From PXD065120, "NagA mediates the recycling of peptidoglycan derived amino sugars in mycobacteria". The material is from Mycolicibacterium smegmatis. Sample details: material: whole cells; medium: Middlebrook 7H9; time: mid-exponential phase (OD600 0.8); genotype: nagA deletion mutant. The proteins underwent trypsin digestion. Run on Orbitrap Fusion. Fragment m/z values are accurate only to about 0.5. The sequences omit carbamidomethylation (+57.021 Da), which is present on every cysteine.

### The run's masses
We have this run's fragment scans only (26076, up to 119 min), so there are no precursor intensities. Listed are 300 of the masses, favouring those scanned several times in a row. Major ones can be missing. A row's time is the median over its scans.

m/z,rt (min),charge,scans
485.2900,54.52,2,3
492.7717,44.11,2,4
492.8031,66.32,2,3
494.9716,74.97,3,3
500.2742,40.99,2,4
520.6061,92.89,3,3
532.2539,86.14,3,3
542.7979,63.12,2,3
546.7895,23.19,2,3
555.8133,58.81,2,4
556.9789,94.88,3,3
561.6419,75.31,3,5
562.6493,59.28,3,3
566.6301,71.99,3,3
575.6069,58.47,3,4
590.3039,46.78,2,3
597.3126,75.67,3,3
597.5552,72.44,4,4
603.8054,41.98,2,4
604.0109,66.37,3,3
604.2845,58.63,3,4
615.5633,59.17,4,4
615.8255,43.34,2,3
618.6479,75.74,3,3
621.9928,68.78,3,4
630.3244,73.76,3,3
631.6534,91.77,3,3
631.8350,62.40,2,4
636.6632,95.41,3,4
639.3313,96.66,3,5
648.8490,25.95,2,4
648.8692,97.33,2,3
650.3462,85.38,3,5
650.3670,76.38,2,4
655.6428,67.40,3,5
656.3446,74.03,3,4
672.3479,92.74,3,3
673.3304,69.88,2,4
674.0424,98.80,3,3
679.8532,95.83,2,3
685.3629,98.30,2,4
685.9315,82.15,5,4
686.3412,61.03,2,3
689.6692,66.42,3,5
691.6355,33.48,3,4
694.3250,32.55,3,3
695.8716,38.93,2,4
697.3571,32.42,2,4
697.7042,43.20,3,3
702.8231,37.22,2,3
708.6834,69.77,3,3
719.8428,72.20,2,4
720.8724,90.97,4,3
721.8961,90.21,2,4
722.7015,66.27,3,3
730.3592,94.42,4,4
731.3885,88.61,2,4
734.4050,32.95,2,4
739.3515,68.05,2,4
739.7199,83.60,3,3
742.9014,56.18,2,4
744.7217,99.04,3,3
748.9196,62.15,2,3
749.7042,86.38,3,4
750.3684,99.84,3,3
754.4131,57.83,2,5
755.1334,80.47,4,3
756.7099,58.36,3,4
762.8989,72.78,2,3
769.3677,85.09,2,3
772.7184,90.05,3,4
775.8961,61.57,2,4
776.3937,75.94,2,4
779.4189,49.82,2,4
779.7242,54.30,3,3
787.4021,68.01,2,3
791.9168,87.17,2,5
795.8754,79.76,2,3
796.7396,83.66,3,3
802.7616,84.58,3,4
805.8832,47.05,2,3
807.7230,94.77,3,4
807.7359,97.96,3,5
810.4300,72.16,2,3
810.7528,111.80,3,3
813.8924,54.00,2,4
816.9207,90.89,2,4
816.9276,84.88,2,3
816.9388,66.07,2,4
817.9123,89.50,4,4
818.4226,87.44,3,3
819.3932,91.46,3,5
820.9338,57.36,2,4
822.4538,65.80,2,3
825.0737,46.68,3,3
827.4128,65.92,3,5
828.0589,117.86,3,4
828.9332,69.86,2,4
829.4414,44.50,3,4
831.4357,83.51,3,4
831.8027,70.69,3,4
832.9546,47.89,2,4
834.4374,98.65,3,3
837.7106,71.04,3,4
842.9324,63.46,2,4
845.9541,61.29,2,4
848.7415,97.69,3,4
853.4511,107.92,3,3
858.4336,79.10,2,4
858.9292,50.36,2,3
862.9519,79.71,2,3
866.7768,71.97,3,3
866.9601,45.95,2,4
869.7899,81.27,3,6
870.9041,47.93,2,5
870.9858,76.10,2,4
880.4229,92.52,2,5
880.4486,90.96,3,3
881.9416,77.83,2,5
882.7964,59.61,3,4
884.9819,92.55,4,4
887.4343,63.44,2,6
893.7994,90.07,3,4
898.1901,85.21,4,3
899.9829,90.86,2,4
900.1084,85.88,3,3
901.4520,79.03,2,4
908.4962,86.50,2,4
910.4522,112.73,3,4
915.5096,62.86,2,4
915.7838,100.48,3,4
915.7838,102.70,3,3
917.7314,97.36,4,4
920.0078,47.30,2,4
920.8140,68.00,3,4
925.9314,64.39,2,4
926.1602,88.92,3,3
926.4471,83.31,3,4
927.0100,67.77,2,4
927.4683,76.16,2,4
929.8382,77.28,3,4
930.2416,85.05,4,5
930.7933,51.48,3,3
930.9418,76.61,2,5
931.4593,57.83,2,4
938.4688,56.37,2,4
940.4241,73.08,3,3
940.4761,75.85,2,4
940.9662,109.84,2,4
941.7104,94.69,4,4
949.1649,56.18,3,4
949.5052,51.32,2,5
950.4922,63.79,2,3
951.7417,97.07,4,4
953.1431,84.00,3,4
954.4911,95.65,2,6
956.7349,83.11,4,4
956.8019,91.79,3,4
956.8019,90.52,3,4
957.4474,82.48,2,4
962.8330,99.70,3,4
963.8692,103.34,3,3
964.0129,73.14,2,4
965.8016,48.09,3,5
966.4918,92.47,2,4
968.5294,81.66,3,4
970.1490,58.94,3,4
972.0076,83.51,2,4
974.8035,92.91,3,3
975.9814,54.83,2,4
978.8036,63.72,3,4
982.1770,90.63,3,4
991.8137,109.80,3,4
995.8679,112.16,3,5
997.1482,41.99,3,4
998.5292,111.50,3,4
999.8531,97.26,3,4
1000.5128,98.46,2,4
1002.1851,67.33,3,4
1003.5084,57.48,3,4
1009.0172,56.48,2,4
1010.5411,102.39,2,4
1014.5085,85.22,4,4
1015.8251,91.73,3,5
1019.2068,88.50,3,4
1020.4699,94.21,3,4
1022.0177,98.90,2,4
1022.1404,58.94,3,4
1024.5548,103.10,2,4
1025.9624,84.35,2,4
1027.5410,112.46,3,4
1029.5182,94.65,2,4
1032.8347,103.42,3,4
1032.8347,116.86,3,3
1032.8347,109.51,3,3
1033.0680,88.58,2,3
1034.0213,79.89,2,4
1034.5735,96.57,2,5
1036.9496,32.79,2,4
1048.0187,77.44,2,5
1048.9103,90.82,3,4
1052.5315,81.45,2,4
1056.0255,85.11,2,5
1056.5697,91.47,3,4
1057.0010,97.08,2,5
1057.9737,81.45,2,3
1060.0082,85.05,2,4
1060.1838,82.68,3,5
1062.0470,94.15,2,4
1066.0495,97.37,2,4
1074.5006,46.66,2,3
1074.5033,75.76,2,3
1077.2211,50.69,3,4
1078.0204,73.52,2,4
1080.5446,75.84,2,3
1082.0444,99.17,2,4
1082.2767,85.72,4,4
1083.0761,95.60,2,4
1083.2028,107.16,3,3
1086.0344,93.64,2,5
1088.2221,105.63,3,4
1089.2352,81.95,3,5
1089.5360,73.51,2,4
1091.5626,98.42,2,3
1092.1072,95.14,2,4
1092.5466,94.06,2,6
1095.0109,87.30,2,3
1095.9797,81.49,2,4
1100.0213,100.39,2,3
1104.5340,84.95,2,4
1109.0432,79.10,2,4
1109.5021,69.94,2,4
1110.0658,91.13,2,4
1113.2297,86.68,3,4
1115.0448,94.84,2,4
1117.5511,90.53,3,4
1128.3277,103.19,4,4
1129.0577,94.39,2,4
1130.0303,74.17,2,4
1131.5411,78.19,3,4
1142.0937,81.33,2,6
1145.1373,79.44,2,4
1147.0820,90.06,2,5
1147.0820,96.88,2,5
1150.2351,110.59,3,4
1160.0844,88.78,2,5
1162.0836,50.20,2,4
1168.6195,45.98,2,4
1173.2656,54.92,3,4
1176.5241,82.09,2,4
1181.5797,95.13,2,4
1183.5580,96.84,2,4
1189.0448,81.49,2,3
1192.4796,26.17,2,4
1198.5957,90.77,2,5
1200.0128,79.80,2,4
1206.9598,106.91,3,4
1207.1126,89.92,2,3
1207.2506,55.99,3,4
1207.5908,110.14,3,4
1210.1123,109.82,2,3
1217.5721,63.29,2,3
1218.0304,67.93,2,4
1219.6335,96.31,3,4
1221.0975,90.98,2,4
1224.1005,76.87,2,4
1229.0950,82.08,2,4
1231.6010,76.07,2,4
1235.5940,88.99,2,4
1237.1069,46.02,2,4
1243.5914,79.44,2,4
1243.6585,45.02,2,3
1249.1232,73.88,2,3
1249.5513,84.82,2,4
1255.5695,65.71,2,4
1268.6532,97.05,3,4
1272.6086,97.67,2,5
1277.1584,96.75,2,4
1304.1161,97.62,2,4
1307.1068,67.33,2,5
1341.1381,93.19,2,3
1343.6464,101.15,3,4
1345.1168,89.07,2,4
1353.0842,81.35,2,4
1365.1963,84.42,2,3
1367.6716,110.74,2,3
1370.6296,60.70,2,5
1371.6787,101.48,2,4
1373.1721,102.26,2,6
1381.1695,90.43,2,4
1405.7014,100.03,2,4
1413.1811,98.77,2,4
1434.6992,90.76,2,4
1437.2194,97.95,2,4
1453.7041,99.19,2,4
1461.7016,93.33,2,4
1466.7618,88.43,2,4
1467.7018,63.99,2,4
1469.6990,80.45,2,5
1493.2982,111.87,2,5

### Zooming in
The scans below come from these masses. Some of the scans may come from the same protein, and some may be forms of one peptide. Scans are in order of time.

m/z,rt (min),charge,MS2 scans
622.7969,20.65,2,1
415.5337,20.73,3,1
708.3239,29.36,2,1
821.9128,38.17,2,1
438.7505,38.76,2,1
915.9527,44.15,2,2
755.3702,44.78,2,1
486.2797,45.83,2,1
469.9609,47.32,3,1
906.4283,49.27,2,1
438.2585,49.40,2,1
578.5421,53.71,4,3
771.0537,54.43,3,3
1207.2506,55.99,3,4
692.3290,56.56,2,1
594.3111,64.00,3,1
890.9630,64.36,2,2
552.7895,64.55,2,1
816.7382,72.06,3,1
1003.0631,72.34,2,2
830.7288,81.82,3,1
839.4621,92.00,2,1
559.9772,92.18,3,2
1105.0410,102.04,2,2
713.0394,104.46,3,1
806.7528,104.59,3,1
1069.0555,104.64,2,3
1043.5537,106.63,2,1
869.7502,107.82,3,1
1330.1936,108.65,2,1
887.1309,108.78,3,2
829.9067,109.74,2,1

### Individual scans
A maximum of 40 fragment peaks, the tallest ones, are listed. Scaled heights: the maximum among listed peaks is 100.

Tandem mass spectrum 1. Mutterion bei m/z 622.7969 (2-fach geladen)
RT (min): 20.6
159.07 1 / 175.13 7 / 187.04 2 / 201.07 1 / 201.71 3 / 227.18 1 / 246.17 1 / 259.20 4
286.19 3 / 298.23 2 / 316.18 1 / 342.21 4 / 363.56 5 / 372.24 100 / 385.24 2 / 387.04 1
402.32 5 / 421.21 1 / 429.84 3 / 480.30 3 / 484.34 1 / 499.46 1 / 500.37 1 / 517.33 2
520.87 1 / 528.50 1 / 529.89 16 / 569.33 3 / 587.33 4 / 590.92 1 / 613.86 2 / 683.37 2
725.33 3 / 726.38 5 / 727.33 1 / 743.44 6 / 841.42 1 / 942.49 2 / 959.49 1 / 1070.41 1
Labelled peaks: 175.13 is y1 +R, 402.32 is y3 +AR, 517.33 is y4 +D, 743.44 is y6 +PE, 372.24 is y6^2, 429.84 is y7^2 +D, 480.30 is y8^2 +T, 529.89 is y9^2 +V, 587.33 is y10^2 +D, 187.04 is b2 +AD, 286.19 is b3 +V, 725.33 is y6-H2O, 726.38 is y6-NH3, 942.49 is y8-NH3, 727.33 is y6-NH3+i
Call: ADVTDPEDARR, near certain
From: 3-oxoacyl-[acyl-carrier-protein] reductase (MSMEG_0269, A0QP46)

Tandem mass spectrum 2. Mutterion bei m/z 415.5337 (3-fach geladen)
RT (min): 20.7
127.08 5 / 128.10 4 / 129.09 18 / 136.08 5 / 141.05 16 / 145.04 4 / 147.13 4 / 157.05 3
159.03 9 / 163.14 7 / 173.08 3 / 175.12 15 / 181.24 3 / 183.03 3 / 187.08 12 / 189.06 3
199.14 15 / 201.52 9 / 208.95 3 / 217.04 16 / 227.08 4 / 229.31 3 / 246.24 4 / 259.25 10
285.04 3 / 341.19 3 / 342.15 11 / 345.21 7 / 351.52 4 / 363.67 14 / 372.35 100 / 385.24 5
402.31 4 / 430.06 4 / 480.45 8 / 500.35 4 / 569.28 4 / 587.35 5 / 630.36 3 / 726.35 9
The same neutral mass as scan 1, at another charge and at about the same time. Recurring here: that scan's b2, y1, y3, y6^2, y8^2 and y10^2.
Labelled peaks: 175.12 is y1 +R, 402.31 is y3 +AR, 201.52 is y3^2, 259.25 is y4^2 +D, 372.35 is y6^2 +PE, 480.45 is y8^2 +TD, 587.35 is y10^2 +DV, 187.08 is b2 +AD, 385.24 is y3-NH3, 500.35 is y4-NH3, 726.35 is y6-NH3, 159.03 is a2, 363.67 is y6-NH3^2 or y6-H2O^2
Call: ADVTDPEDARR, near certain
From: 3-oxoacyl-[acyl-carrier-protein] reductase (MSMEG_0269, A0QP46)

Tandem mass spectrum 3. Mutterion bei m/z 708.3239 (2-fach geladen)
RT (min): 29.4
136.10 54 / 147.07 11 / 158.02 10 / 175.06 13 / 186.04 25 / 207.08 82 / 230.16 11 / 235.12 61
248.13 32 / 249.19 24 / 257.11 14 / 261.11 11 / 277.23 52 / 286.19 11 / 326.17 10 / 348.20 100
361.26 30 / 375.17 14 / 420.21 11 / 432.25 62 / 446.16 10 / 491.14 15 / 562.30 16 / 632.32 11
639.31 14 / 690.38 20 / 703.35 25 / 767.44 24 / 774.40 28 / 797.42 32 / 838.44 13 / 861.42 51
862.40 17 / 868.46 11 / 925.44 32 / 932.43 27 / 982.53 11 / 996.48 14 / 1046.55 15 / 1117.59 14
Labelled peaks: 175.06 is y1 +R, 767.44 is y6, 838.44 is y7 +A, 925.44 is y8 +S, 996.48 is y9 +A, 235.12 is b2 +AY, 420.21 is b4 +AN, 491.14 is b5 +A, 158.02 is y1-NH3, 632.32 is b7-NH3, 703.35 is b8-NH3, 207.08 is a2, 136.10 is imm(Y)
Call: AYANASAAM[Oxidation]NLM[Oxidation]R, near certain
From: Phospho-2-dehydro-3-deoxyheptonate aldolase AroG (aroG, A0R033)

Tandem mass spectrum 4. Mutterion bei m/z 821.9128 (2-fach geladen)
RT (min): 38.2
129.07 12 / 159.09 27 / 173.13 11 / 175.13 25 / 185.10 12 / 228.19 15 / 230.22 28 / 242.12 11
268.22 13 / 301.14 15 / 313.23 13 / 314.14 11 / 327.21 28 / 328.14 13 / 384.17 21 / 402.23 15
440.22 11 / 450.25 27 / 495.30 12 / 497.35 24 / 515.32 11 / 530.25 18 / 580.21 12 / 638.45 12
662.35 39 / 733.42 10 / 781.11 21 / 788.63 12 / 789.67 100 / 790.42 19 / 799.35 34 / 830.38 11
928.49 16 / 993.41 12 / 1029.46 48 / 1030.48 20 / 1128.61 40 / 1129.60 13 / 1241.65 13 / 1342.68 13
Labelled peaks: 175.13 is y1 +R, 450.25 is y3 +QF, 662.35 is y5 +PD, 799.35 is y6 +H, 928.49 is y7 +E, 1029.46 is y8 +T, 1128.61 is y9 +V, 1241.65 is y10 +I, 1342.68 is y11 +T, 159.09 is b2 +TG, 230.22 is b3 +A, 301.14 is b4 +A, 402.23 is b5 +T, 515.32 is b6 +I, 384.17 is b5-H2O, 497.35 is b6-H2O, 1030.48 is y8+i, 1129.60 is y9+i
Call: TGAATIVTEHPDQFR, near certain
From: N-acetyltransferase domain-containing protein (MSMEG_5352, A0R358)

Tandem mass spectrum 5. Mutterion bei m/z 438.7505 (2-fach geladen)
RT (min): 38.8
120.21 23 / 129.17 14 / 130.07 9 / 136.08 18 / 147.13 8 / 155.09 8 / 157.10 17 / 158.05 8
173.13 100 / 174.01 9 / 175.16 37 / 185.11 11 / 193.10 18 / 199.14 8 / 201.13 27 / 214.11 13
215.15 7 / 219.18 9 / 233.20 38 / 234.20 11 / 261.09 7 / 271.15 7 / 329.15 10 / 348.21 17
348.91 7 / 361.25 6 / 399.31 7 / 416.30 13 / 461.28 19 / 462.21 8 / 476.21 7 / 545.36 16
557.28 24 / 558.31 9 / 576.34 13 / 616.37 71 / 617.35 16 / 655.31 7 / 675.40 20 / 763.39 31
Labelled peaks: 175.16 is y1 +R, 361.25 is y3 +AD, 545.36 is y5 +AL, 616.37 is y6 +A, 763.39 is y7 +F, 261.09 is b2 +LF, 157.10 is y1-H2O, 233.20 is a2, 120.21 is imm(F), 617.35 is y6+i
Call: LFAALADR, likely
From: Dipeptidase 2 (MSMEG_3731, A0QYP3), if the peptide is right

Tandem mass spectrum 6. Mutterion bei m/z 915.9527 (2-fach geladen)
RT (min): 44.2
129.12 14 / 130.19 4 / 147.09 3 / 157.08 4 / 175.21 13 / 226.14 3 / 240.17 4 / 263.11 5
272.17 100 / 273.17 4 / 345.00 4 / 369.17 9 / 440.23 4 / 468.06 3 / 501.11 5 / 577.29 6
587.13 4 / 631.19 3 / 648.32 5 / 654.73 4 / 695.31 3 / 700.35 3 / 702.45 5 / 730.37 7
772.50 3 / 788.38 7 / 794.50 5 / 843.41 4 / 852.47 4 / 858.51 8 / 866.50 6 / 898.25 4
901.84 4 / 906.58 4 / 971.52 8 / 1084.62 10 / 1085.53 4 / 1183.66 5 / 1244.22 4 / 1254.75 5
Labelled peaks: 175.21 is y1 +R, 272.17 is y2 +P, 858.51 is y7, 971.52 is y8 +I, 1084.62 is y9 +I, 1183.66 is y10 +V, 1254.75 is y11 +A, 263.11 is b2 +FD, 577.29 is b5 +ENA, 648.32 is b6 +A, 157.08 is y1-H2O, 369.17 is y3-H2O, 631.19 is b6-NH3, 843.41 is b8-NH3, 1085.53 is y9+i
Call: FDENAAVIIKNDNDPR, near certain
From: Large ribosomal subunit protein uL14 (rplN, A0QSF9)

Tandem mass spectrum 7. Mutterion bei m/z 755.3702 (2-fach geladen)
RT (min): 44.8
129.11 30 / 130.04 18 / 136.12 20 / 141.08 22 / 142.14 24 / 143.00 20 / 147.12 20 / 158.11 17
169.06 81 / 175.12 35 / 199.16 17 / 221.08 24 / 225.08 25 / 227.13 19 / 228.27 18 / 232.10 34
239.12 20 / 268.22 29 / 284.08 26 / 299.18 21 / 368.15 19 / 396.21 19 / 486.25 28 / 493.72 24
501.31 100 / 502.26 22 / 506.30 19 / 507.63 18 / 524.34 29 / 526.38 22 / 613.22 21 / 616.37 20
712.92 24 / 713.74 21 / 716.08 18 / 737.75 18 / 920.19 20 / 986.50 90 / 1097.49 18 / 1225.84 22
Labelled peaks: 147.12 is y1 +K, 501.31 is y5, 616.37 is y6 +D, 986.50 is y9 +PSW, 493.72 is y9^2, 169.06 is b2 +PA, 268.22 is b3 +V, 396.21 is b4 +Q, 524.34 is b5 +Q, 129.11 is y1-H2O, 1097.49 is y10-NH3, 506.30 is b5-H2O, 141.08 is a2, 502.26 is y5+i
Call: PAVQQPSWDPDAAK, near certain
From: Phospho-2-dehydro-3-deoxyheptonate aldolase AroG (aroG, A0R033)

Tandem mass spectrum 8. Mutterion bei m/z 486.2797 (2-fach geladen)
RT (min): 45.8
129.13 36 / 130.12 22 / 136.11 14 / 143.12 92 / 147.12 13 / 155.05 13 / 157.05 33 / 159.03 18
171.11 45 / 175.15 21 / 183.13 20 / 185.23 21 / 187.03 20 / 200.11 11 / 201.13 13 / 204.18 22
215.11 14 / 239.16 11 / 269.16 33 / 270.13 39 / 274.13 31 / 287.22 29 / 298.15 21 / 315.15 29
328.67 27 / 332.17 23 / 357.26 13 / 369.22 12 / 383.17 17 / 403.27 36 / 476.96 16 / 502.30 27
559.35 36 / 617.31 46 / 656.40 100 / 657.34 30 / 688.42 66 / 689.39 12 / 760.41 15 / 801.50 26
Labelled peaks: 147.12 is y1 +K, 204.18 is y2 +G, 332.17 is y3 +Q, 403.27 is y4 +A, 502.30 is y5 +V, 617.31 is y6 +D, 688.42 is y7 +A, 801.50 is y8 +L, 171.11 is b2 +GL, 129.13 is y1-H2O, 187.03 is y2-NH3, 315.15 is y3-NH3, 143.12 is a2, 689.39 is y7+i
Call: GLLADVAQGK, near certain
From: Phospho-2-dehydro-3-deoxyheptonate aldolase AroG (aroG, A0R033)

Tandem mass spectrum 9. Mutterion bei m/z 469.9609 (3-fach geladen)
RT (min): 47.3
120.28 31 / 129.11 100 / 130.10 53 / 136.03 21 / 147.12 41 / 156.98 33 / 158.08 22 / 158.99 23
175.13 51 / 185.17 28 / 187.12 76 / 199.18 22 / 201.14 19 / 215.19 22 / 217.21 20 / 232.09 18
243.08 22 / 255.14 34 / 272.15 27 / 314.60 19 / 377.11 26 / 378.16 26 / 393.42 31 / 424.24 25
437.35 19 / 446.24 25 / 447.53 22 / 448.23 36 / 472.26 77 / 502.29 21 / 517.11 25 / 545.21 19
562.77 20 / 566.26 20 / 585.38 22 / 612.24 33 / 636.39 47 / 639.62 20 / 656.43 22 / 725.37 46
Labelled peaks: 175.13 is y1 +R, 272.15 is y2 +P, 472.26 is y4 +TV, 585.38 is y5 +I, 656.43 is y6 +A, 185.17 is a2
Call: VLKPGGSLAITVPR, very likely
From: Methyltransferase type 11 (MSMEI_6311, I7GAW9)

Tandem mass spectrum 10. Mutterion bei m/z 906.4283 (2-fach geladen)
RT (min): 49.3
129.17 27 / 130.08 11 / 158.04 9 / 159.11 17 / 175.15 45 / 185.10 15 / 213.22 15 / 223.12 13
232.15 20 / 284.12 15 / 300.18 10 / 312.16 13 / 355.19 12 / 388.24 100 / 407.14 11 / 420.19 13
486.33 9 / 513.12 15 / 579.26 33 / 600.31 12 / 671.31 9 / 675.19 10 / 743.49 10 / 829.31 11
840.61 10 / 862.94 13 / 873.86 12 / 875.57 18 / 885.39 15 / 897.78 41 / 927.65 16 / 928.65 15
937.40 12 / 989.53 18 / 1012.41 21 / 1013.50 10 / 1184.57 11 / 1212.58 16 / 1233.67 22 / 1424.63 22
Labelled peaks: 175.15 is y1 +R, 388.24 is y4 +AAA, 600.31 is y6 +PD, 671.31 is y7 +A, 875.57 is y9 +GF, 989.53 is y10 +N, 1233.67 is y12 +MI, 675.19 is y13^2 +D, 862.94 is y16^2 +YRG, 407.14 is b3 +SYR, 579.26 is b5 +GD, 937.40 is b8 +MIN, 1212.58 is b11 +GFA, 1424.63 is b13 +PD, 158.04 is y1-NH3, 300.18 is y3-NH3, 223.12 is a2, 1184.57 is a11, 486.33 is y5-NH3 or y10-H2O^2, 897.78 is prec-H2O^2
Call: SYRGDMINGFAPDAAAR, near certain
From: Phospho-2-dehydro-3-deoxyheptonate aldolase AroG (aroG, A0R033)

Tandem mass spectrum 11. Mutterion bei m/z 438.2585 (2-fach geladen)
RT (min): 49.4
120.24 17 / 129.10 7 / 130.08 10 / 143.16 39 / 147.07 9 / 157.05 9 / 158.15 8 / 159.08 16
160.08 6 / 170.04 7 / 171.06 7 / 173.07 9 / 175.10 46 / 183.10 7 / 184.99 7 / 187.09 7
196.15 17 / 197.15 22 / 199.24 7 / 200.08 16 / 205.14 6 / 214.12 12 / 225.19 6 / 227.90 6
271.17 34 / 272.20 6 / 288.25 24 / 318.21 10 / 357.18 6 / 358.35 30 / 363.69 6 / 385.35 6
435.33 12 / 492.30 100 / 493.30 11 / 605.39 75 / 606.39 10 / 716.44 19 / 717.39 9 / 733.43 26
Labelled peaks: 175.10 is y1 +R, 288.25 is y2 +L, 435.33 is y3 +F, 492.30 is y4 +G, 605.39 is y5 +L, 733.43 is y6 +Q, 143.16 is b2 +AA, 271.17 is b3 +Q, 157.05 is y1-H2O, 716.44 is y6-NH3, 120.24 is imm(F), 493.30 is y4+i, 606.39 is y5+i, 717.39 is y6-NH3+i
Call: AAQLGFLR, near certain
From: 3-oxoacyl-[acyl-carrier-protein] reductase (MSMEG_0269, A0QP46)

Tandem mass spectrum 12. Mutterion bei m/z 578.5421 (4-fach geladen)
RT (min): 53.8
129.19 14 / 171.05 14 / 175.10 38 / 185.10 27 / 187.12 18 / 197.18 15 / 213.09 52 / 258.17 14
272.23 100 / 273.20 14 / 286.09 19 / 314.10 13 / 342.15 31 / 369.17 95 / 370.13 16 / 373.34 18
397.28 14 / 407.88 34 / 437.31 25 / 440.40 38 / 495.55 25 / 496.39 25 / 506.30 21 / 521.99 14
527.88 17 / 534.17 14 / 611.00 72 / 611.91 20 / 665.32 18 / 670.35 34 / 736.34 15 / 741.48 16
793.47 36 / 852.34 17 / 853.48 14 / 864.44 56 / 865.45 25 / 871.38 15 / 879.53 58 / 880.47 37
Labelled peaks: 175.10 is y1 +R, 272.23 is y2 +P, 369.17 is y3 +P, 185.10 is y3^2, 506.30 is y4 +H, 879.53 is y7 +PEF, 440.40 is y7^2, 665.32 is b6, 736.34 is b7 +A, 793.47 is b8 +G, 397.28 is b8^2, 864.44 is b9 +A, 534.17 is b5-H2O, 611.00 is y18^3 or y10^2, 370.13 is y3+i, 865.45 is b9+i
Call: ELHTAIAGAVGAPDEPEFHPPR, near certain
From: UDP-glucose 4-epimerase (MSMEG_6142, A0R5C5)

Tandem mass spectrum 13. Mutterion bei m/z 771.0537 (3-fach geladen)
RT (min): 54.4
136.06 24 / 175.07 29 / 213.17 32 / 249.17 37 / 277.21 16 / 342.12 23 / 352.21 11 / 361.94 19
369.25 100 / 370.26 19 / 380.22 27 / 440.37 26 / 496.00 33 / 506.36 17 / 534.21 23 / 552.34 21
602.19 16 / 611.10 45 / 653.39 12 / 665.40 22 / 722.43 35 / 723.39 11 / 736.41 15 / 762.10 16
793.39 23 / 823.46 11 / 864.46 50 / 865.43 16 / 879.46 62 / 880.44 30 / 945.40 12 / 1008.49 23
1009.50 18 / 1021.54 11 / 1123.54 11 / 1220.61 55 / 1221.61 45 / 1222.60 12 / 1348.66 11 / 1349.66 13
The same neutral mass as scan 12, in a different charge state. Recurring here: that scan's b7, b8, b9, y1, y3, y4, y7 and y7^2.
Labelled peaks: 175.07 is y1 +R, 369.25 is y3 +PP, 506.36 is y4 +H, 653.39 is y5 +F, 879.46 is y7 +PE, 440.37 is y7^2, 1008.49 is y8 +E, 1123.54 is y9 +D, 1220.61 is y10 +P, 1348.66 is y12 +GA, 380.22 is b3 +ELH, 552.34 is b5 +TA, 665.40 is b6 +I, 736.41 is b7 +A, 793.39 is b8 +G, 864.46 is b9 +A, 534.21 is b5-H2O, 352.21 is a3 or y3-NH3, 611.10 is y18^3 or y10^2, 370.26 is y3+i, 865.43 is b9+i, 1009.50 is y8+i, 1221.61 is y10+i
Call: ELHTAIAGAVGAPDEPEFHPPR, near certain
From: UDP-glucose 4-epimerase (MSMEG_6142, A0R5C5)

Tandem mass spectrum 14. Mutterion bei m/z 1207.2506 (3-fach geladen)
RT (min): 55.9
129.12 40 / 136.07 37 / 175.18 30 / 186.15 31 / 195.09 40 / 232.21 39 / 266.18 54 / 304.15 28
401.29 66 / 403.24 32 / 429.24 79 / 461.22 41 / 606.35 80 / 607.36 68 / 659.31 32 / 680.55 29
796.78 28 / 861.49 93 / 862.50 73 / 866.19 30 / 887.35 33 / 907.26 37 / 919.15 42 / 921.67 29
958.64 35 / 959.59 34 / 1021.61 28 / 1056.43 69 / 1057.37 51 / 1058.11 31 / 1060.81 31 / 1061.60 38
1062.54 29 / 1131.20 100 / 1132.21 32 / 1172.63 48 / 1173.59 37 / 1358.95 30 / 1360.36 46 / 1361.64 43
Labelled peaks: 606.35 is y6, 304.15 is y6^2, 861.49 is y9 +PAS, 129.12 is y1-H2O, 186.15 is y2-H2O, 1021.61 is b11-H2O, 136.07 is imm(Y)
Call: KVVHTSSGGSVYGTPPAYPTSEDMPVNPASPYAAGK, toss-up
From: UDP-glucose 4-epimerase (MSMEG_6142, A0R5C5), if the peptide is right

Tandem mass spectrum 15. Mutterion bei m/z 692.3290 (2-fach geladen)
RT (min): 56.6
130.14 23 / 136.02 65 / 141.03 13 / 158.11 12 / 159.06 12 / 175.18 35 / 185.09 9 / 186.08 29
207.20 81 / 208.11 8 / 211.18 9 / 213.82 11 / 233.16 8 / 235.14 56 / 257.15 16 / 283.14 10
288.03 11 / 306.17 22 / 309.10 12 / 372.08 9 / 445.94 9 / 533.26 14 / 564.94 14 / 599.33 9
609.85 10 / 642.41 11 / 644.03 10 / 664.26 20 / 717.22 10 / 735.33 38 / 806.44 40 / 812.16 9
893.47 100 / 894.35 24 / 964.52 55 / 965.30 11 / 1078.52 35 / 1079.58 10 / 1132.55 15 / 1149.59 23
Compared with scan 3, the neutral mass is about 31.99 Da lighter. The peaks in common include scan 3's b2 and y1. Shifted by that mass: scan 3's y6 to 735.33, y7 to 806.44, y8 to 893.47, y9 to 964.52.
Labelled peaks: 175.18 is y1 +R, 533.26 is y4 +NLM, 664.26 is y5 +M, 735.33 is y6 +A, 806.44 is y7 +A, 893.47 is y8 +S, 964.52 is y9 +A, 1078.52 is y10 +N, 1149.59 is y11 +A, 235.14 is b2 +AY, 158.11 is y1-NH3, 1132.55 is y11-NH3, 207.20 is a2, 288.03 is b3-H2O or y2-H2O, 306.17 is b3 or y2, 136.02 is imm(Y), 894.35 is y8+i, 1079.58 is y10+i
Call: AYANASAAMNLMR, near certain
From: Phospho-2-dehydro-3-deoxyheptonate aldolase AroG (aroG, A0R033)

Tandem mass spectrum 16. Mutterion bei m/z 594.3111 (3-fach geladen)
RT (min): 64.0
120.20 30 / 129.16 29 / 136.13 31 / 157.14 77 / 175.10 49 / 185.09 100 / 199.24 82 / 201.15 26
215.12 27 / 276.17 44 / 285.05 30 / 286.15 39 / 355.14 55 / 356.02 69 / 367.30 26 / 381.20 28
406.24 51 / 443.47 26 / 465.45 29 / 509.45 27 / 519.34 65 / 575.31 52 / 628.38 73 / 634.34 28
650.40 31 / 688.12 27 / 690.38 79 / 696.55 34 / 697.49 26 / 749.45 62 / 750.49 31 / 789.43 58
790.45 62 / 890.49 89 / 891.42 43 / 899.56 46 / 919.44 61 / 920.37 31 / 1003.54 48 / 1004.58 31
Labelled peaks: 175.10 is y1 +R, 406.24 is y4 +SSG, 519.34 is y5 +L, 634.34 is y6 +D, 749.45 is y7 +D, 919.44 is y9 +GL, 688.12 is b14^2, 157.14 is y1-H2O, 215.12 is y2-NH3, 199.24 is a2, 750.49 is y7+i, 920.37 is y9+i
Call: LLADGHGVVGLDDLSSGR, very likely
From: UDP-glucose 4-epimerase (MSMEG_6142, A0R5C5)

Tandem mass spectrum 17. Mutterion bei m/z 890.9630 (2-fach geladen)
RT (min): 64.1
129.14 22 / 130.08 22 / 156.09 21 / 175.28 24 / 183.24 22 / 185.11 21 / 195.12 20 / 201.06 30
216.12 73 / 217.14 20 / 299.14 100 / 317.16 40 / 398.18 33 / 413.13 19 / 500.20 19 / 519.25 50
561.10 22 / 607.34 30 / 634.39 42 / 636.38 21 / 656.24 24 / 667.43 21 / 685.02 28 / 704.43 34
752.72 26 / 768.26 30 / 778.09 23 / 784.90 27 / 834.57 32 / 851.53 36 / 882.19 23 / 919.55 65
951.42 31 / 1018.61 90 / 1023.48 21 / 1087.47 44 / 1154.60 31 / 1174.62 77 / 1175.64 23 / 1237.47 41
Same neutral mass as scan 16, in a different charge state and at about the same time. Recurring here: scan 16's y1, y5, y6 and y9.
Labelled peaks: 175.28 is y1 +R, 519.25 is y5, 634.39 is y6 +D, 919.55 is y9 +GLD, 1018.61 is y10 +V, 1174.62 is y12 +GV, 685.02 is y14^2 +GH, 778.09 is y16^2 +AD, 834.57 is y17^2 +L, 607.34 is b6, 636.38 is a7, 882.19 is prec-H2O^2, 1175.64 is y12+i
Call: LLADGHGVVGLDDLSSGR, near certain
From: UDP-glucose 4-epimerase (MSMEG_6142, A0R5C5)

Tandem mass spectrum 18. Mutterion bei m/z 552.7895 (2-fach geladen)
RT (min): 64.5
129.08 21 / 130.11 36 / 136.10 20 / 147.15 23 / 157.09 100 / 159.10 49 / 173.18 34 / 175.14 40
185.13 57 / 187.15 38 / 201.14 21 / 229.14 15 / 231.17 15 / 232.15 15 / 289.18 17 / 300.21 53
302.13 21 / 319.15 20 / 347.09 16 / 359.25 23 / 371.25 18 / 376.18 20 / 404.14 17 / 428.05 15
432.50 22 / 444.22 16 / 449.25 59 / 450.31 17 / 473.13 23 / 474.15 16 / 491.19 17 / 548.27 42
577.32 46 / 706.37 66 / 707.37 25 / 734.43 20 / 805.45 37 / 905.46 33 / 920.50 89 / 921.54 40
Labelled peaks: 175.14 is y1 +R, 577.32 is y5, 706.37 is y6 +E, 805.45 is y7 +V, 920.50 is y8 +D, 185.13 is b2 +AL, 300.21 is b3 +D, 359.25 is y3-H2O, 371.25 is a4, 157.09 is a2 or y1-H2O, 289.18 is y2-NH3 or y5^2, 707.37 is y6+i, 921.54 is y8+i
Call: ALDVESLAMR, near certain
From: Dihydrofolate synthase/folylpolyglutamate synthase (MSMEI_4512, I7GCL2)

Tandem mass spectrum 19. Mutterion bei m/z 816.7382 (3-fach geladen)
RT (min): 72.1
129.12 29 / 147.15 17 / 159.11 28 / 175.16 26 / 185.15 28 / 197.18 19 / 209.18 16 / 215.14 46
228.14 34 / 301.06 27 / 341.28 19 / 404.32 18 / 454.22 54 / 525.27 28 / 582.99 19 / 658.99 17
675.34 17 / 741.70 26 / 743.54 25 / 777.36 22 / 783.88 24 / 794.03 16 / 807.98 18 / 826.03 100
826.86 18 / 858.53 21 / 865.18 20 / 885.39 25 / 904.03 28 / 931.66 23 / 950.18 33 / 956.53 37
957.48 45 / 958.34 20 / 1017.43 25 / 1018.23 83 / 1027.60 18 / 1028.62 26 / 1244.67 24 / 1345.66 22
Labelled peaks: 175.16 is y1 +R, 743.54 is y7, 858.53 is y8 +D, 1244.67 is y12, 1345.66 is y13 +T, 741.70 is y14^2 +H, 777.36 is y15^2 +A, 826.03 is y16^2 +P, 904.03 is y18^2 +GV, 956.53 is y9-NH3, 454.22 is b5-H2O, 525.27 is b6-H2O, 215.14 is a2
Call: ELGGDAVGVPAHTGDVDDLGAVVER, very likely
From: Dehydrogenase/reductase SDR family protein member 4 (MSMEG_1740, A0QT73)

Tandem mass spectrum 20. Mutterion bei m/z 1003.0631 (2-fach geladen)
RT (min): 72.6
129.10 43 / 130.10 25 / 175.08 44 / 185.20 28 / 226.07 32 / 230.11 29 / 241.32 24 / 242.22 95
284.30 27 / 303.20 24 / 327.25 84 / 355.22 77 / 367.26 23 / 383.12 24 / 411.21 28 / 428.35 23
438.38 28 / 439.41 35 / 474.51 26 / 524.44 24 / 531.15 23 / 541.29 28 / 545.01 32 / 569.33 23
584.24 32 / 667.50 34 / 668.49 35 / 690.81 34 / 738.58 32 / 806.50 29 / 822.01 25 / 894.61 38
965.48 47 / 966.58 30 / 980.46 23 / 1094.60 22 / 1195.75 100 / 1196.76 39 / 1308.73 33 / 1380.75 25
Labelled peaks: 175.08 is y1 +R, 303.20 is y2 +Q, 667.50 is y5 +HQV, 738.58 is y6 +A, 894.61 is y8 +GV, 965.48 is y9 +A, 1094.60 is y10 +E, 1195.75 is y11 +T, 1308.73 is y12 +L, 690.81 is y13^2 +A, 185.20 is b2 +LA, 242.22 is b3 +G, 355.22 is b4 +L, 569.33 is b6 +LT, 327.25 is a4, 541.29 is a6, 966.58 is y9+i, 1196.76 is y11+i
Call: LAGLLTGALTEAGVAHQVQR, near certain
From: Glutamate-1-semialdehyde 2,1-aminomutase (hemL, A0QR33)

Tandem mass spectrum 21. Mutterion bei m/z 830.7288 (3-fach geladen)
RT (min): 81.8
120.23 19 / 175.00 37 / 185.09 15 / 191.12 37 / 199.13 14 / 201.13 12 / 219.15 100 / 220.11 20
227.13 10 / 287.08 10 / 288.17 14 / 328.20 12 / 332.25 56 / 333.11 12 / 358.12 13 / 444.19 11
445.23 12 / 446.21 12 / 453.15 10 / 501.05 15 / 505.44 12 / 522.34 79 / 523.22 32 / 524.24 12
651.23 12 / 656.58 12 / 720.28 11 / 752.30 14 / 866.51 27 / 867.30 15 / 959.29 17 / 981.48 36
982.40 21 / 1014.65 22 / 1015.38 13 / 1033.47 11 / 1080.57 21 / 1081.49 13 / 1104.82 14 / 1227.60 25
Labelled peaks: 175.00 is y1 +R, 288.17 is y2 +I, 522.34 is y4 +PH, 651.23 is y5 +E, 866.51 is y7 +NT, 981.48 is y8 +D, 1080.57 is y9 +V, 1227.60 is y10 +F, 959.29 is y17^2, 219.15 is b2 +AF, 332.25 is b3 +L, 445.23 is b4 +L, 1033.47 is b10, 1014.65 is y18-H2O^2, 201.13 is b2-H2O, 191.12 is a2, 752.30 is y6 or y20-H2O^3, 120.23 is imm(F), 523.22 is y4+i, 982.40 is y8+i, 1081.49 is y9+i
Call: AFLLQGGDCAETFVDNTEPHIR, near certain
From: Phospho-2-dehydro-3-deoxyheptonate aldolase AroG (aroG, A0R033)

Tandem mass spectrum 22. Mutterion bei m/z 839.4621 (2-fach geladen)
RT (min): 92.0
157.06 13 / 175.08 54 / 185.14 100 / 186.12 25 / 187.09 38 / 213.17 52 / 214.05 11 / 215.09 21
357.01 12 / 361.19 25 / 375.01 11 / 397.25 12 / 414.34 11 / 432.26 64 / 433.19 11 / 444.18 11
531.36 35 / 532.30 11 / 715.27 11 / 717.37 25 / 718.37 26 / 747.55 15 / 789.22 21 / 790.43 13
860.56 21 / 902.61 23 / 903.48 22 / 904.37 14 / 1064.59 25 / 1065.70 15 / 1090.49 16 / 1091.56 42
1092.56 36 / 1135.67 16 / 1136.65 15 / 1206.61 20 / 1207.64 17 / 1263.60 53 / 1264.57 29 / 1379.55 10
Labelled peaks: 175.08 is y1 +R, 747.55 is y7, 860.56 is y8 +I, 1064.59 is y10 +GF, 1135.67 is y11 +A, 1206.61 is y12 +A, 1263.60 is y13 +G, 789.22 is y16^2 +LVT, 215.09 is b2 +TL, 157.06 is y1-H2O, 397.25 is b4-H2O, 187.09 is a2, 444.18 is a5, 1065.70 is y10+i, 1207.64 is y12+i, 1264.57 is y13+i
Call: TLVTGAAGFIGSTLVDR, near certain
From: UDP-glucose 4-epimerase (MSMEG_6142, A0R5C5)

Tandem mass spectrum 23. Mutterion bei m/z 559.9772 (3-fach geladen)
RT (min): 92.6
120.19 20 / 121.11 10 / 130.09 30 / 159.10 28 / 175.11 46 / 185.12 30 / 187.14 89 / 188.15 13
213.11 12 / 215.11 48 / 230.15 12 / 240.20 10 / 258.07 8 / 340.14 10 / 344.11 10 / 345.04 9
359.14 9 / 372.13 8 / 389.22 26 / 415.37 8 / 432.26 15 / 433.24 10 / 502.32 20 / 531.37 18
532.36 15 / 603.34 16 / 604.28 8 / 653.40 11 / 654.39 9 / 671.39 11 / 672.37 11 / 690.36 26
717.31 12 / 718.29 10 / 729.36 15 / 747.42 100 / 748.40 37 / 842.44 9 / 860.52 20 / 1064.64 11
Same neutral mass as scan 22, in a different charge state. Shared peaks include that scan's b2, y1, y7, y8 and y10.
Labelled peaks: 175.11 is y1 +R, 389.22 is y3 +VD, 502.32 is y4 +L, 603.34 is y5 +T, 690.36 is y6 +S, 747.42 is y7 +G, 860.52 is y8 +I, 1064.64 is y10 +GF, 215.11 is b2 +TL, 415.37 is b4 +VT, 671.39 is b8, 372.13 is y3-NH3, 729.36 is y7-H2O, 842.44 is y8-H2O, 653.40 is b8-H2O, 187.14 is a2, 120.19 is imm(F), 604.28 is y5+i, 748.40 is y7+i
Call: TLVTGAAGFIGSTLVDR, near certain
From: UDP-glucose 4-epimerase (MSMEG_6142, A0R5C5)

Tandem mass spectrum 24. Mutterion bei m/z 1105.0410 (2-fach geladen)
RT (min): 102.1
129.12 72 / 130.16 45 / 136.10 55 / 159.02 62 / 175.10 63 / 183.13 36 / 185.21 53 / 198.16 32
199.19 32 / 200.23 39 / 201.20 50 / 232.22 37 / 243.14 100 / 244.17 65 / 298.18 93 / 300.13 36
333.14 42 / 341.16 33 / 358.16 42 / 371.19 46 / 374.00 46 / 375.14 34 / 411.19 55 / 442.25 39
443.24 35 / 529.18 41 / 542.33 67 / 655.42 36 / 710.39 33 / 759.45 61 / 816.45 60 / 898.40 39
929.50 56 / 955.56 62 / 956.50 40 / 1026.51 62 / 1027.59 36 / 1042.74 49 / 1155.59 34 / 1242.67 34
Labelled peaks: 759.45 is y7, 955.56 is y9 +PV, 1026.51 is y10 +A, 1242.67 is y12 +TD, 129.12 is b2 +AG, 243.14 is b3 +N, 200.23 is y2-H2O, 655.42 is b7-H2O, 956.50 is y9+i, 1027.59 is y10+i
Call: AGNMLSVFFTDAPVHDFAAAK, very likely
From: Glutamate-1-semialdehyde 2,1-aminomutase (hemL, A0QR33)

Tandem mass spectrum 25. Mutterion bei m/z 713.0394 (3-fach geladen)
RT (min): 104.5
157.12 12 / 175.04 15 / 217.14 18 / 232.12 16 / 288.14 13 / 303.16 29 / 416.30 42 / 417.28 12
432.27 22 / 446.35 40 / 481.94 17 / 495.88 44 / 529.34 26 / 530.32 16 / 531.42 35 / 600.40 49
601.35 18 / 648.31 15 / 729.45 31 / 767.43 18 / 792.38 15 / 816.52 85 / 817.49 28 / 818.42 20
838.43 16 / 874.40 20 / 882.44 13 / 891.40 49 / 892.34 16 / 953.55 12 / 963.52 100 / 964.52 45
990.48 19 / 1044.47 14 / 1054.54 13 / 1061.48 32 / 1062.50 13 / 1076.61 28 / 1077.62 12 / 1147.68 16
Labelled peaks: 175.04 is y1 +R, 232.12 is y2 +G, 303.16 is y3 +A, 416.30 is y4 +L, 529.34 is y5 +L, 600.40 is y6 +A, 729.45 is y7 +E, 816.52 is y8 +S, 963.52 is y9 +F, 1076.61 is y10 +I, 1147.68 is y11 +A, 792.38 is b8, 891.40 is b9 +V, 446.35 is b9^2, 990.48 is b10 +V, 495.88 is b10^2, 1061.48 is b11 +A, 531.42 is b11^2, 953.55 is b19^2, 157.12 is y1-H2O, 874.40 is b9-NH3, 1044.47 is b11-NH3, 417.28 is y4+i, 601.35 is y6+i, 817.49 is y8+i, 892.34 is b9+i, 964.52 is y9+i, 1062.50 is b11+i, 1077.62 is y10+i
Call: QDPHGEAGVVAIFSEALLAGR, near certain
From: UDP-glucose 4-epimerase (MSMEG_6142, A0R5C5)

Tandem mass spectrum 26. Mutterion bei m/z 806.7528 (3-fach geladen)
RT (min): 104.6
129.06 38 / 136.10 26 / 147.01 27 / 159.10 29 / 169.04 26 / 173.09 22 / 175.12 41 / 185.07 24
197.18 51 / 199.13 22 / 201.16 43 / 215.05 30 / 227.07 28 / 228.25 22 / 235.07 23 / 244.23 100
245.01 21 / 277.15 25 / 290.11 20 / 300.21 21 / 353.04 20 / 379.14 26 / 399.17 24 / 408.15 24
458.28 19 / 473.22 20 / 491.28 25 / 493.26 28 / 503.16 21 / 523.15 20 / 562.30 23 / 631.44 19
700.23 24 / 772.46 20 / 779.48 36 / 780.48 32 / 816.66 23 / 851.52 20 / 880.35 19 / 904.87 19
Labelled peaks: 147.01 is y1 +K, 244.23 is y2 +P, 779.48 is y7, 215.05 is b2 +VD, 491.28 is b4 +FE, 129.06 is y1-H2O, 197.18 is b2-H2O, 473.22 is b4-H2O, 772.46 is a7, 136.10 is imm(Y)
Call: VDFEPVILQDPDSALTATYVPK, very likely
From: Aldose 1-epimerase subfamily protein (MSMEG_0717, A0QQD7)

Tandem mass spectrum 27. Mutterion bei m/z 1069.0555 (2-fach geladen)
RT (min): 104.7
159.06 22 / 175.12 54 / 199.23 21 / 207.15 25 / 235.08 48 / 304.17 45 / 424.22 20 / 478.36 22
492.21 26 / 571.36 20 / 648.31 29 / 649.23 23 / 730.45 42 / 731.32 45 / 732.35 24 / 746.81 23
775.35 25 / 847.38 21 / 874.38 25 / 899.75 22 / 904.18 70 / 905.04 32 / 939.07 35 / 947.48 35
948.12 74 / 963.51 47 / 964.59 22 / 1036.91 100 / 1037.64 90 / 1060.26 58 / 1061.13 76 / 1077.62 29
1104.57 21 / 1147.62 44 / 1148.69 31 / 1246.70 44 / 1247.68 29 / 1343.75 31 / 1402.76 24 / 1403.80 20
Same neutral mass as scan 25, at another charge and at about the same time. Recurring here: scan 25's y1, y9 and y11.
Labelled peaks: 175.12 is y1 +R, 963.51 is y9, 1147.62 is y11 +AI, 1246.70 is y12 +V, 1402.76 is y14 +GV, 947.48 is y19^2, 478.36 is b4, 775.35 is b8-NH3, 874.38 is b9-NH3, 1060.26 is prec-H2O^2, 964.59 is y9+i, 1148.69 is y11+i, 1247.68 is y12+i, 1403.80 is y14+i
Call: QDPHGEAGVVAIFSEALLAGR, very likely
From: UDP-glucose 4-epimerase (MSMEG_6142, A0R5C5)

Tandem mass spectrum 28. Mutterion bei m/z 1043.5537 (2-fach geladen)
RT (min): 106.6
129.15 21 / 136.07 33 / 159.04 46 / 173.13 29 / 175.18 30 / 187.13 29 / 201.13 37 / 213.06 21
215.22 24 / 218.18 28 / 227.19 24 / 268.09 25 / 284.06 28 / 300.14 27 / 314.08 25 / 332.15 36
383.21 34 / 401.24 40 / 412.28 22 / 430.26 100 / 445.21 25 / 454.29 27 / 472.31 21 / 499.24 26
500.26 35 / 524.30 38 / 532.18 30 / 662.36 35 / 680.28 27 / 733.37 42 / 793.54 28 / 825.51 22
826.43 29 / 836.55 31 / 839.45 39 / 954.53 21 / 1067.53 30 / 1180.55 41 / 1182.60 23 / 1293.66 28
Labelled peaks: 175.18 is y1 +R, 839.45 is y7, 954.53 is y8 +D, 1067.53 is y9 +L, 1180.55 is y10 +I, 1293.66 is y11 +L, 836.55 is y15^2, 215.22 is b2 +IT, 680.28 is b7, 793.54 is b8 +L, 268.09 is b3-H2O, 662.36 is b7-H2O, 187.13 is a2, 524.30 is a5
Call: ITAEHGALLILDEVMTGFR, near certain
From: Glutamate-1-semialdehyde 2,1-aminomutase (hemL, A0QR33)

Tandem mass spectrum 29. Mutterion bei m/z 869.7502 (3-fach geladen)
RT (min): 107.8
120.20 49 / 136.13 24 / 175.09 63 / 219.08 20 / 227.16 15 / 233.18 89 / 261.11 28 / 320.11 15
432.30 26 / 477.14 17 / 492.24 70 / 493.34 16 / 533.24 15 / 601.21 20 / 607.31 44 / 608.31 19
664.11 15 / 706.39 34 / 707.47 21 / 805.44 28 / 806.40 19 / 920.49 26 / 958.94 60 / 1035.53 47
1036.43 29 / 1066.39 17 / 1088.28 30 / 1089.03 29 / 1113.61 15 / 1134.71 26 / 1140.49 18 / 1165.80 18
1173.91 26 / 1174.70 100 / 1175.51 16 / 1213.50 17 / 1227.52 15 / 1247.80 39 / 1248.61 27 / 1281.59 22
Labelled peaks: 175.09 is y1 +R, 492.24 is y4 +AFV, 607.31 is y5 +D, 706.39 is y6 +V, 805.44 is y7 +V, 920.49 is y8 +D, 1035.53 is y9 +D, 1134.71 is y10 +V, 1281.59 is y11 +F, 958.94 is y16^2, 1088.28 is y19^2 +GSD, 1173.91 is y21^2 +GD, 1247.80 is y22^2 +F, 261.11 is b2 +IF, 533.24 is b10^2, 1227.52 is b11 +Y, 664.11 is b12^2 +V, 233.18 is a2, 120.20 is imm(F), 136.13 is imm(Y), 493.34 is y4+i, 608.31 is y5+i, 806.40 is y7+i, 1036.43 is y9+i
Call: IFGDGSDTRDYVFVDDVVDAFVR, near certain
From: UDP-glucose 4-epimerase (MSMEG_6142, A0R5C5)

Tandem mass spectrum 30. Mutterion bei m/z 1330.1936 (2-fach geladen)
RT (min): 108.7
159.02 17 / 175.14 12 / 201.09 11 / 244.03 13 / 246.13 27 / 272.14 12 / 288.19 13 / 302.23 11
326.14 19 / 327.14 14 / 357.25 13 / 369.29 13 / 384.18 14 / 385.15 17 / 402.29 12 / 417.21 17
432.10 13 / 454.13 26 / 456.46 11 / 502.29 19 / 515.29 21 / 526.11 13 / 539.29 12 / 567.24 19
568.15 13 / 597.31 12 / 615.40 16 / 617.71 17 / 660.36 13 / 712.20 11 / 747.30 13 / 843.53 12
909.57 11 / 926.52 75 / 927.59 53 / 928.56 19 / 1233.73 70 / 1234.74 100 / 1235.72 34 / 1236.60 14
Labelled peaks: 175.14 is y1 +R, 288.19 is y2 +L, 417.21 is y3 +E, 926.52 is y8, 1233.73 is y11 +PPL, 246.13 is b2 +MN, 432.10 is b3 +W, 747.30 is b6 +TVD, 615.40 is b5-NH3, 515.29 is b4-H2O or y4-NH3, 159.02 is imm(W), 927.59 is y8+i
Call: MNWTVDIPIDQLPPLPPLSDELR, very likely
From: Phospho-2-dehydro-3-deoxyheptonate aldolase AroG (aroG, A0R033)

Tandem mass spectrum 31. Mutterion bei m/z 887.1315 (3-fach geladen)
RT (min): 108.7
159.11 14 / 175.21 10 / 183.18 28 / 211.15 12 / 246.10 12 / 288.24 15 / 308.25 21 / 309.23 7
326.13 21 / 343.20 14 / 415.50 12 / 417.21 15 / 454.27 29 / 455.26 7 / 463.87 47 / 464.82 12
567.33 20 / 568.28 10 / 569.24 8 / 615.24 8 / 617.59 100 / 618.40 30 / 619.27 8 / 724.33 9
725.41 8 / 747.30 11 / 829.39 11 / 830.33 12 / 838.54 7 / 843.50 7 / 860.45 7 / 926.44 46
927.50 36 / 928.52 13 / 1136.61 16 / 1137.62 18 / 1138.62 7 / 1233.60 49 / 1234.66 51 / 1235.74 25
The same neutral mass as scan 30, in a different charge state and at about the same time. Recurring here: that scan's b2, b6, y1, y2, y3, y8 and y11.
Labelled peaks: 175.21 is y1 +R, 288.24 is y2 +L, 417.21 is y3 +E, 619.27 is y5 +SD, 829.39 is y7 +PL, 415.50 is y7^2, 926.44 is y8 +P, 463.87 is y8^2, 1136.61 is y10 +PL, 1233.60 is y11 +P, 617.59 is y11^2, 246.10 is b2 +MN, 747.30 is b6, 860.45 is b7 +I, 615.24 is b5-NH3, 159.11 is imm(W)
Call: MNWTVDIPIDQLPPLPPLSDELR, near certain
From: Phospho-2-dehydro-3-deoxyheptonate aldolase AroG (aroG, A0R033)

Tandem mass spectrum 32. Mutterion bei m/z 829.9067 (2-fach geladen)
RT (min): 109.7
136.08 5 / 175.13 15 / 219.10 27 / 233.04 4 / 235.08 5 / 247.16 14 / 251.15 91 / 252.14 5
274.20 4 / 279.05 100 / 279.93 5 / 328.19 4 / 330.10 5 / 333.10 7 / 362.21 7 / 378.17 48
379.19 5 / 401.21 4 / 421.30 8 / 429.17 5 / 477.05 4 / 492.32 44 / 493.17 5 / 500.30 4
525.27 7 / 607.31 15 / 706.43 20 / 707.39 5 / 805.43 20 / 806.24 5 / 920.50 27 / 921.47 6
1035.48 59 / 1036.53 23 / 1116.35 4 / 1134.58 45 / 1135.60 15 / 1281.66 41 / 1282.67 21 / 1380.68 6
Against scan 29, the neutral mass is about 948.43 Da lighter. Recurring here: scan 29's y4, y5, y6, y7, y8, y9, y10 and y11. Moved by the same mass: that scan's b11 to 279.05 (b2 here).
Labelled peaks: 175.13 is y1 +R, 274.20 is y2 +V, 421.30 is y3 +F, 492.32 is y4 +A, 607.31 is y5 +D, 706.43 is y6 +V, 805.43 is y7 +V, 920.50 is y8 +D, 1035.48 is y9 +D, 1134.58 is y10 +V, 1281.66 is y11 +F, 1380.68 is y12 +V, 279.05 is b2 +DY, 378.17 is b3 +V, 525.27 is b4 +F, 251.15 is a2, 136.08 is imm(Y), 379.19 is b3+i, 493.17 is y4+i, 707.39 is y6+i, 806.24 is y7+i, 921.47 is y8+i, 1036.53 is y9+i, 1135.60 is y10+i, 1282.67 is y11+i
Call: DYVFVDDVVDAFVR, near certain
From: UDP-glucose 4-epimerase (MSMEG_6142, A0R5C5)

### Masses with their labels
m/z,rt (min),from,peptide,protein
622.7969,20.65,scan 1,ADVTDPEDARR,3-oxoacyl-[acyl-carrier-protein] reductase (A0QP46)
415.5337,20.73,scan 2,ADVTDPEDARR,3-oxoacyl-[acyl-carrier-protein] reductase (A0QP46)
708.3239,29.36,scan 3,AYANASAAM[Oxidation]NLM[Oxidation]R,aroG
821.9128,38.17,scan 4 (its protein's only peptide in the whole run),TGAATIVTEHPDQFR,N-acetyltransferase domain-containing protein (A0R358) (rests on one peptide)
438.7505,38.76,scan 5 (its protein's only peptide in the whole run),LFAALADR (uncertain),"Dipeptidase 2 (A0QYP3), if the peptide is right (rests on one peptide)"
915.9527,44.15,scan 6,FDENAAVIIKNDNDPR,rplN
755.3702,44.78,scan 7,PAVQQPSWDPDAAK,aroG
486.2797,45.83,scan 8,GLLADVAQGK,aroG
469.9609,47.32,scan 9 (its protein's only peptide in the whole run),VLKPGGSLAITVPR,Methyltransferase type 11 (I7GAW9) (rests on one peptide)
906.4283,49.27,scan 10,SYRGDMINGFAPDAAAR,aroG
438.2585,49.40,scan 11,AAQLGFLR,3-oxoacyl-[acyl-carrier-protein] reductase (A0QP46)
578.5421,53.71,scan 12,ELHTAIAGAVGAPDEPEFHPPR,MSMEG_6142
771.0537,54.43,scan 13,ELHTAIAGAVGAPDEPEFHPPR,MSMEG_6142
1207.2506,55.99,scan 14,KVVHTSSGGSVYGTPPAYPTSEDMPVNPASPYAAGK (uncertain),"MSMEG_6142, if the peptide is right"
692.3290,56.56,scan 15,AYANASAAMNLMR,aroG
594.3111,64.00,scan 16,LLADGHGVVGLDDLSSGR,MSMEG_6142
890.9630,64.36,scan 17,LLADGHGVVGLDDLSSGR,MSMEG_6142
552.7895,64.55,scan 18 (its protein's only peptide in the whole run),ALDVESLAMR,Dihydrofolate synthase/folylpolyglutamate synthase (I7GCL2) (rests on one peptide)
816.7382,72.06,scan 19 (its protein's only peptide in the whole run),ELGGDAVGVPAHTGDVDDLGAVVER,Dehydrogenase/reductase SDR family protein member 4 (A0QT73) (rests on one peptide)
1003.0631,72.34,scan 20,LAGLLTGALTEAGVAHQVQR,hemL
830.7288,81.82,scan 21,AFLLQGGDCAETFVDNTEPHIR,aroG
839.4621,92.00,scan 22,TLVTGAAGFIGSTLVDR,MSMEG_6142
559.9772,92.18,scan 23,TLVTGAAGFIGSTLVDR,MSMEG_6142
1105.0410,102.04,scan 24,AGNMLSVFFTDAPVHDFAAAK,hemL
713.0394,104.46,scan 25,QDPHGEAGVVAIFSEALLAGR,MSMEG_6142
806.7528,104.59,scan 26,VDFEPVILQDPDSALTATYVPK,Aldose 1-epimerase subfamily protein (A0QQD7)
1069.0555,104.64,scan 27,QDPHGEAGVVAIFSEALLAGR,MSMEG_6142
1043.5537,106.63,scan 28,ITAEHGALLILDEVMTGFR,hemL
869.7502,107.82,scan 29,IFGDGSDTRDYVFVDDVVDAFVR,MSMEG_6142
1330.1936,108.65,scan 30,MNWTVDIPIDQLPPLPPLSDELR,aroG
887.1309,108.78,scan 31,MNWTVDIPIDQLPPLPPLSDELR,aroG
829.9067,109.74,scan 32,DYVFVDDVVDAFVR,MSMEG_6142

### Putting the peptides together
- Scans 1, 2 and 11: 2 peptides of 3-oxoacyl-[acyl-carrier-protein] reductase (MSMEG_0269, A0QP46). These scans cover residues 63-73 and 162-169 of its 259 residues.
- Scans 3, 7, 8, 10, 15, 21, 30 and 31: 6 peptides of Phospho-2-dehydro-3-deoxyheptonate aldolase AroG (aroG, A0R033). These scans cover residues 1-23, 33-46, 69-100, 146-162 and 172-184 of its 464 residues.
- Scans 12, 13, 16, 17, 22, 23, 25, 27, 29 and 32: 6 peptides of UDP-glucose 4-epimerase (MSMEG_6142, A0R5C5). These scans cover residues 3-37, 181-201, 205-227 and 250-271 of its 313 residues. Scan 14 may belong here too.
- Scans 20, 24 and 28: 3 peptides of Glutamate-1-semialdehyde 2,1-aminomutase (hemL, A0QR33). These scans cover residues 244-262 and 348-388 of its 451 residues.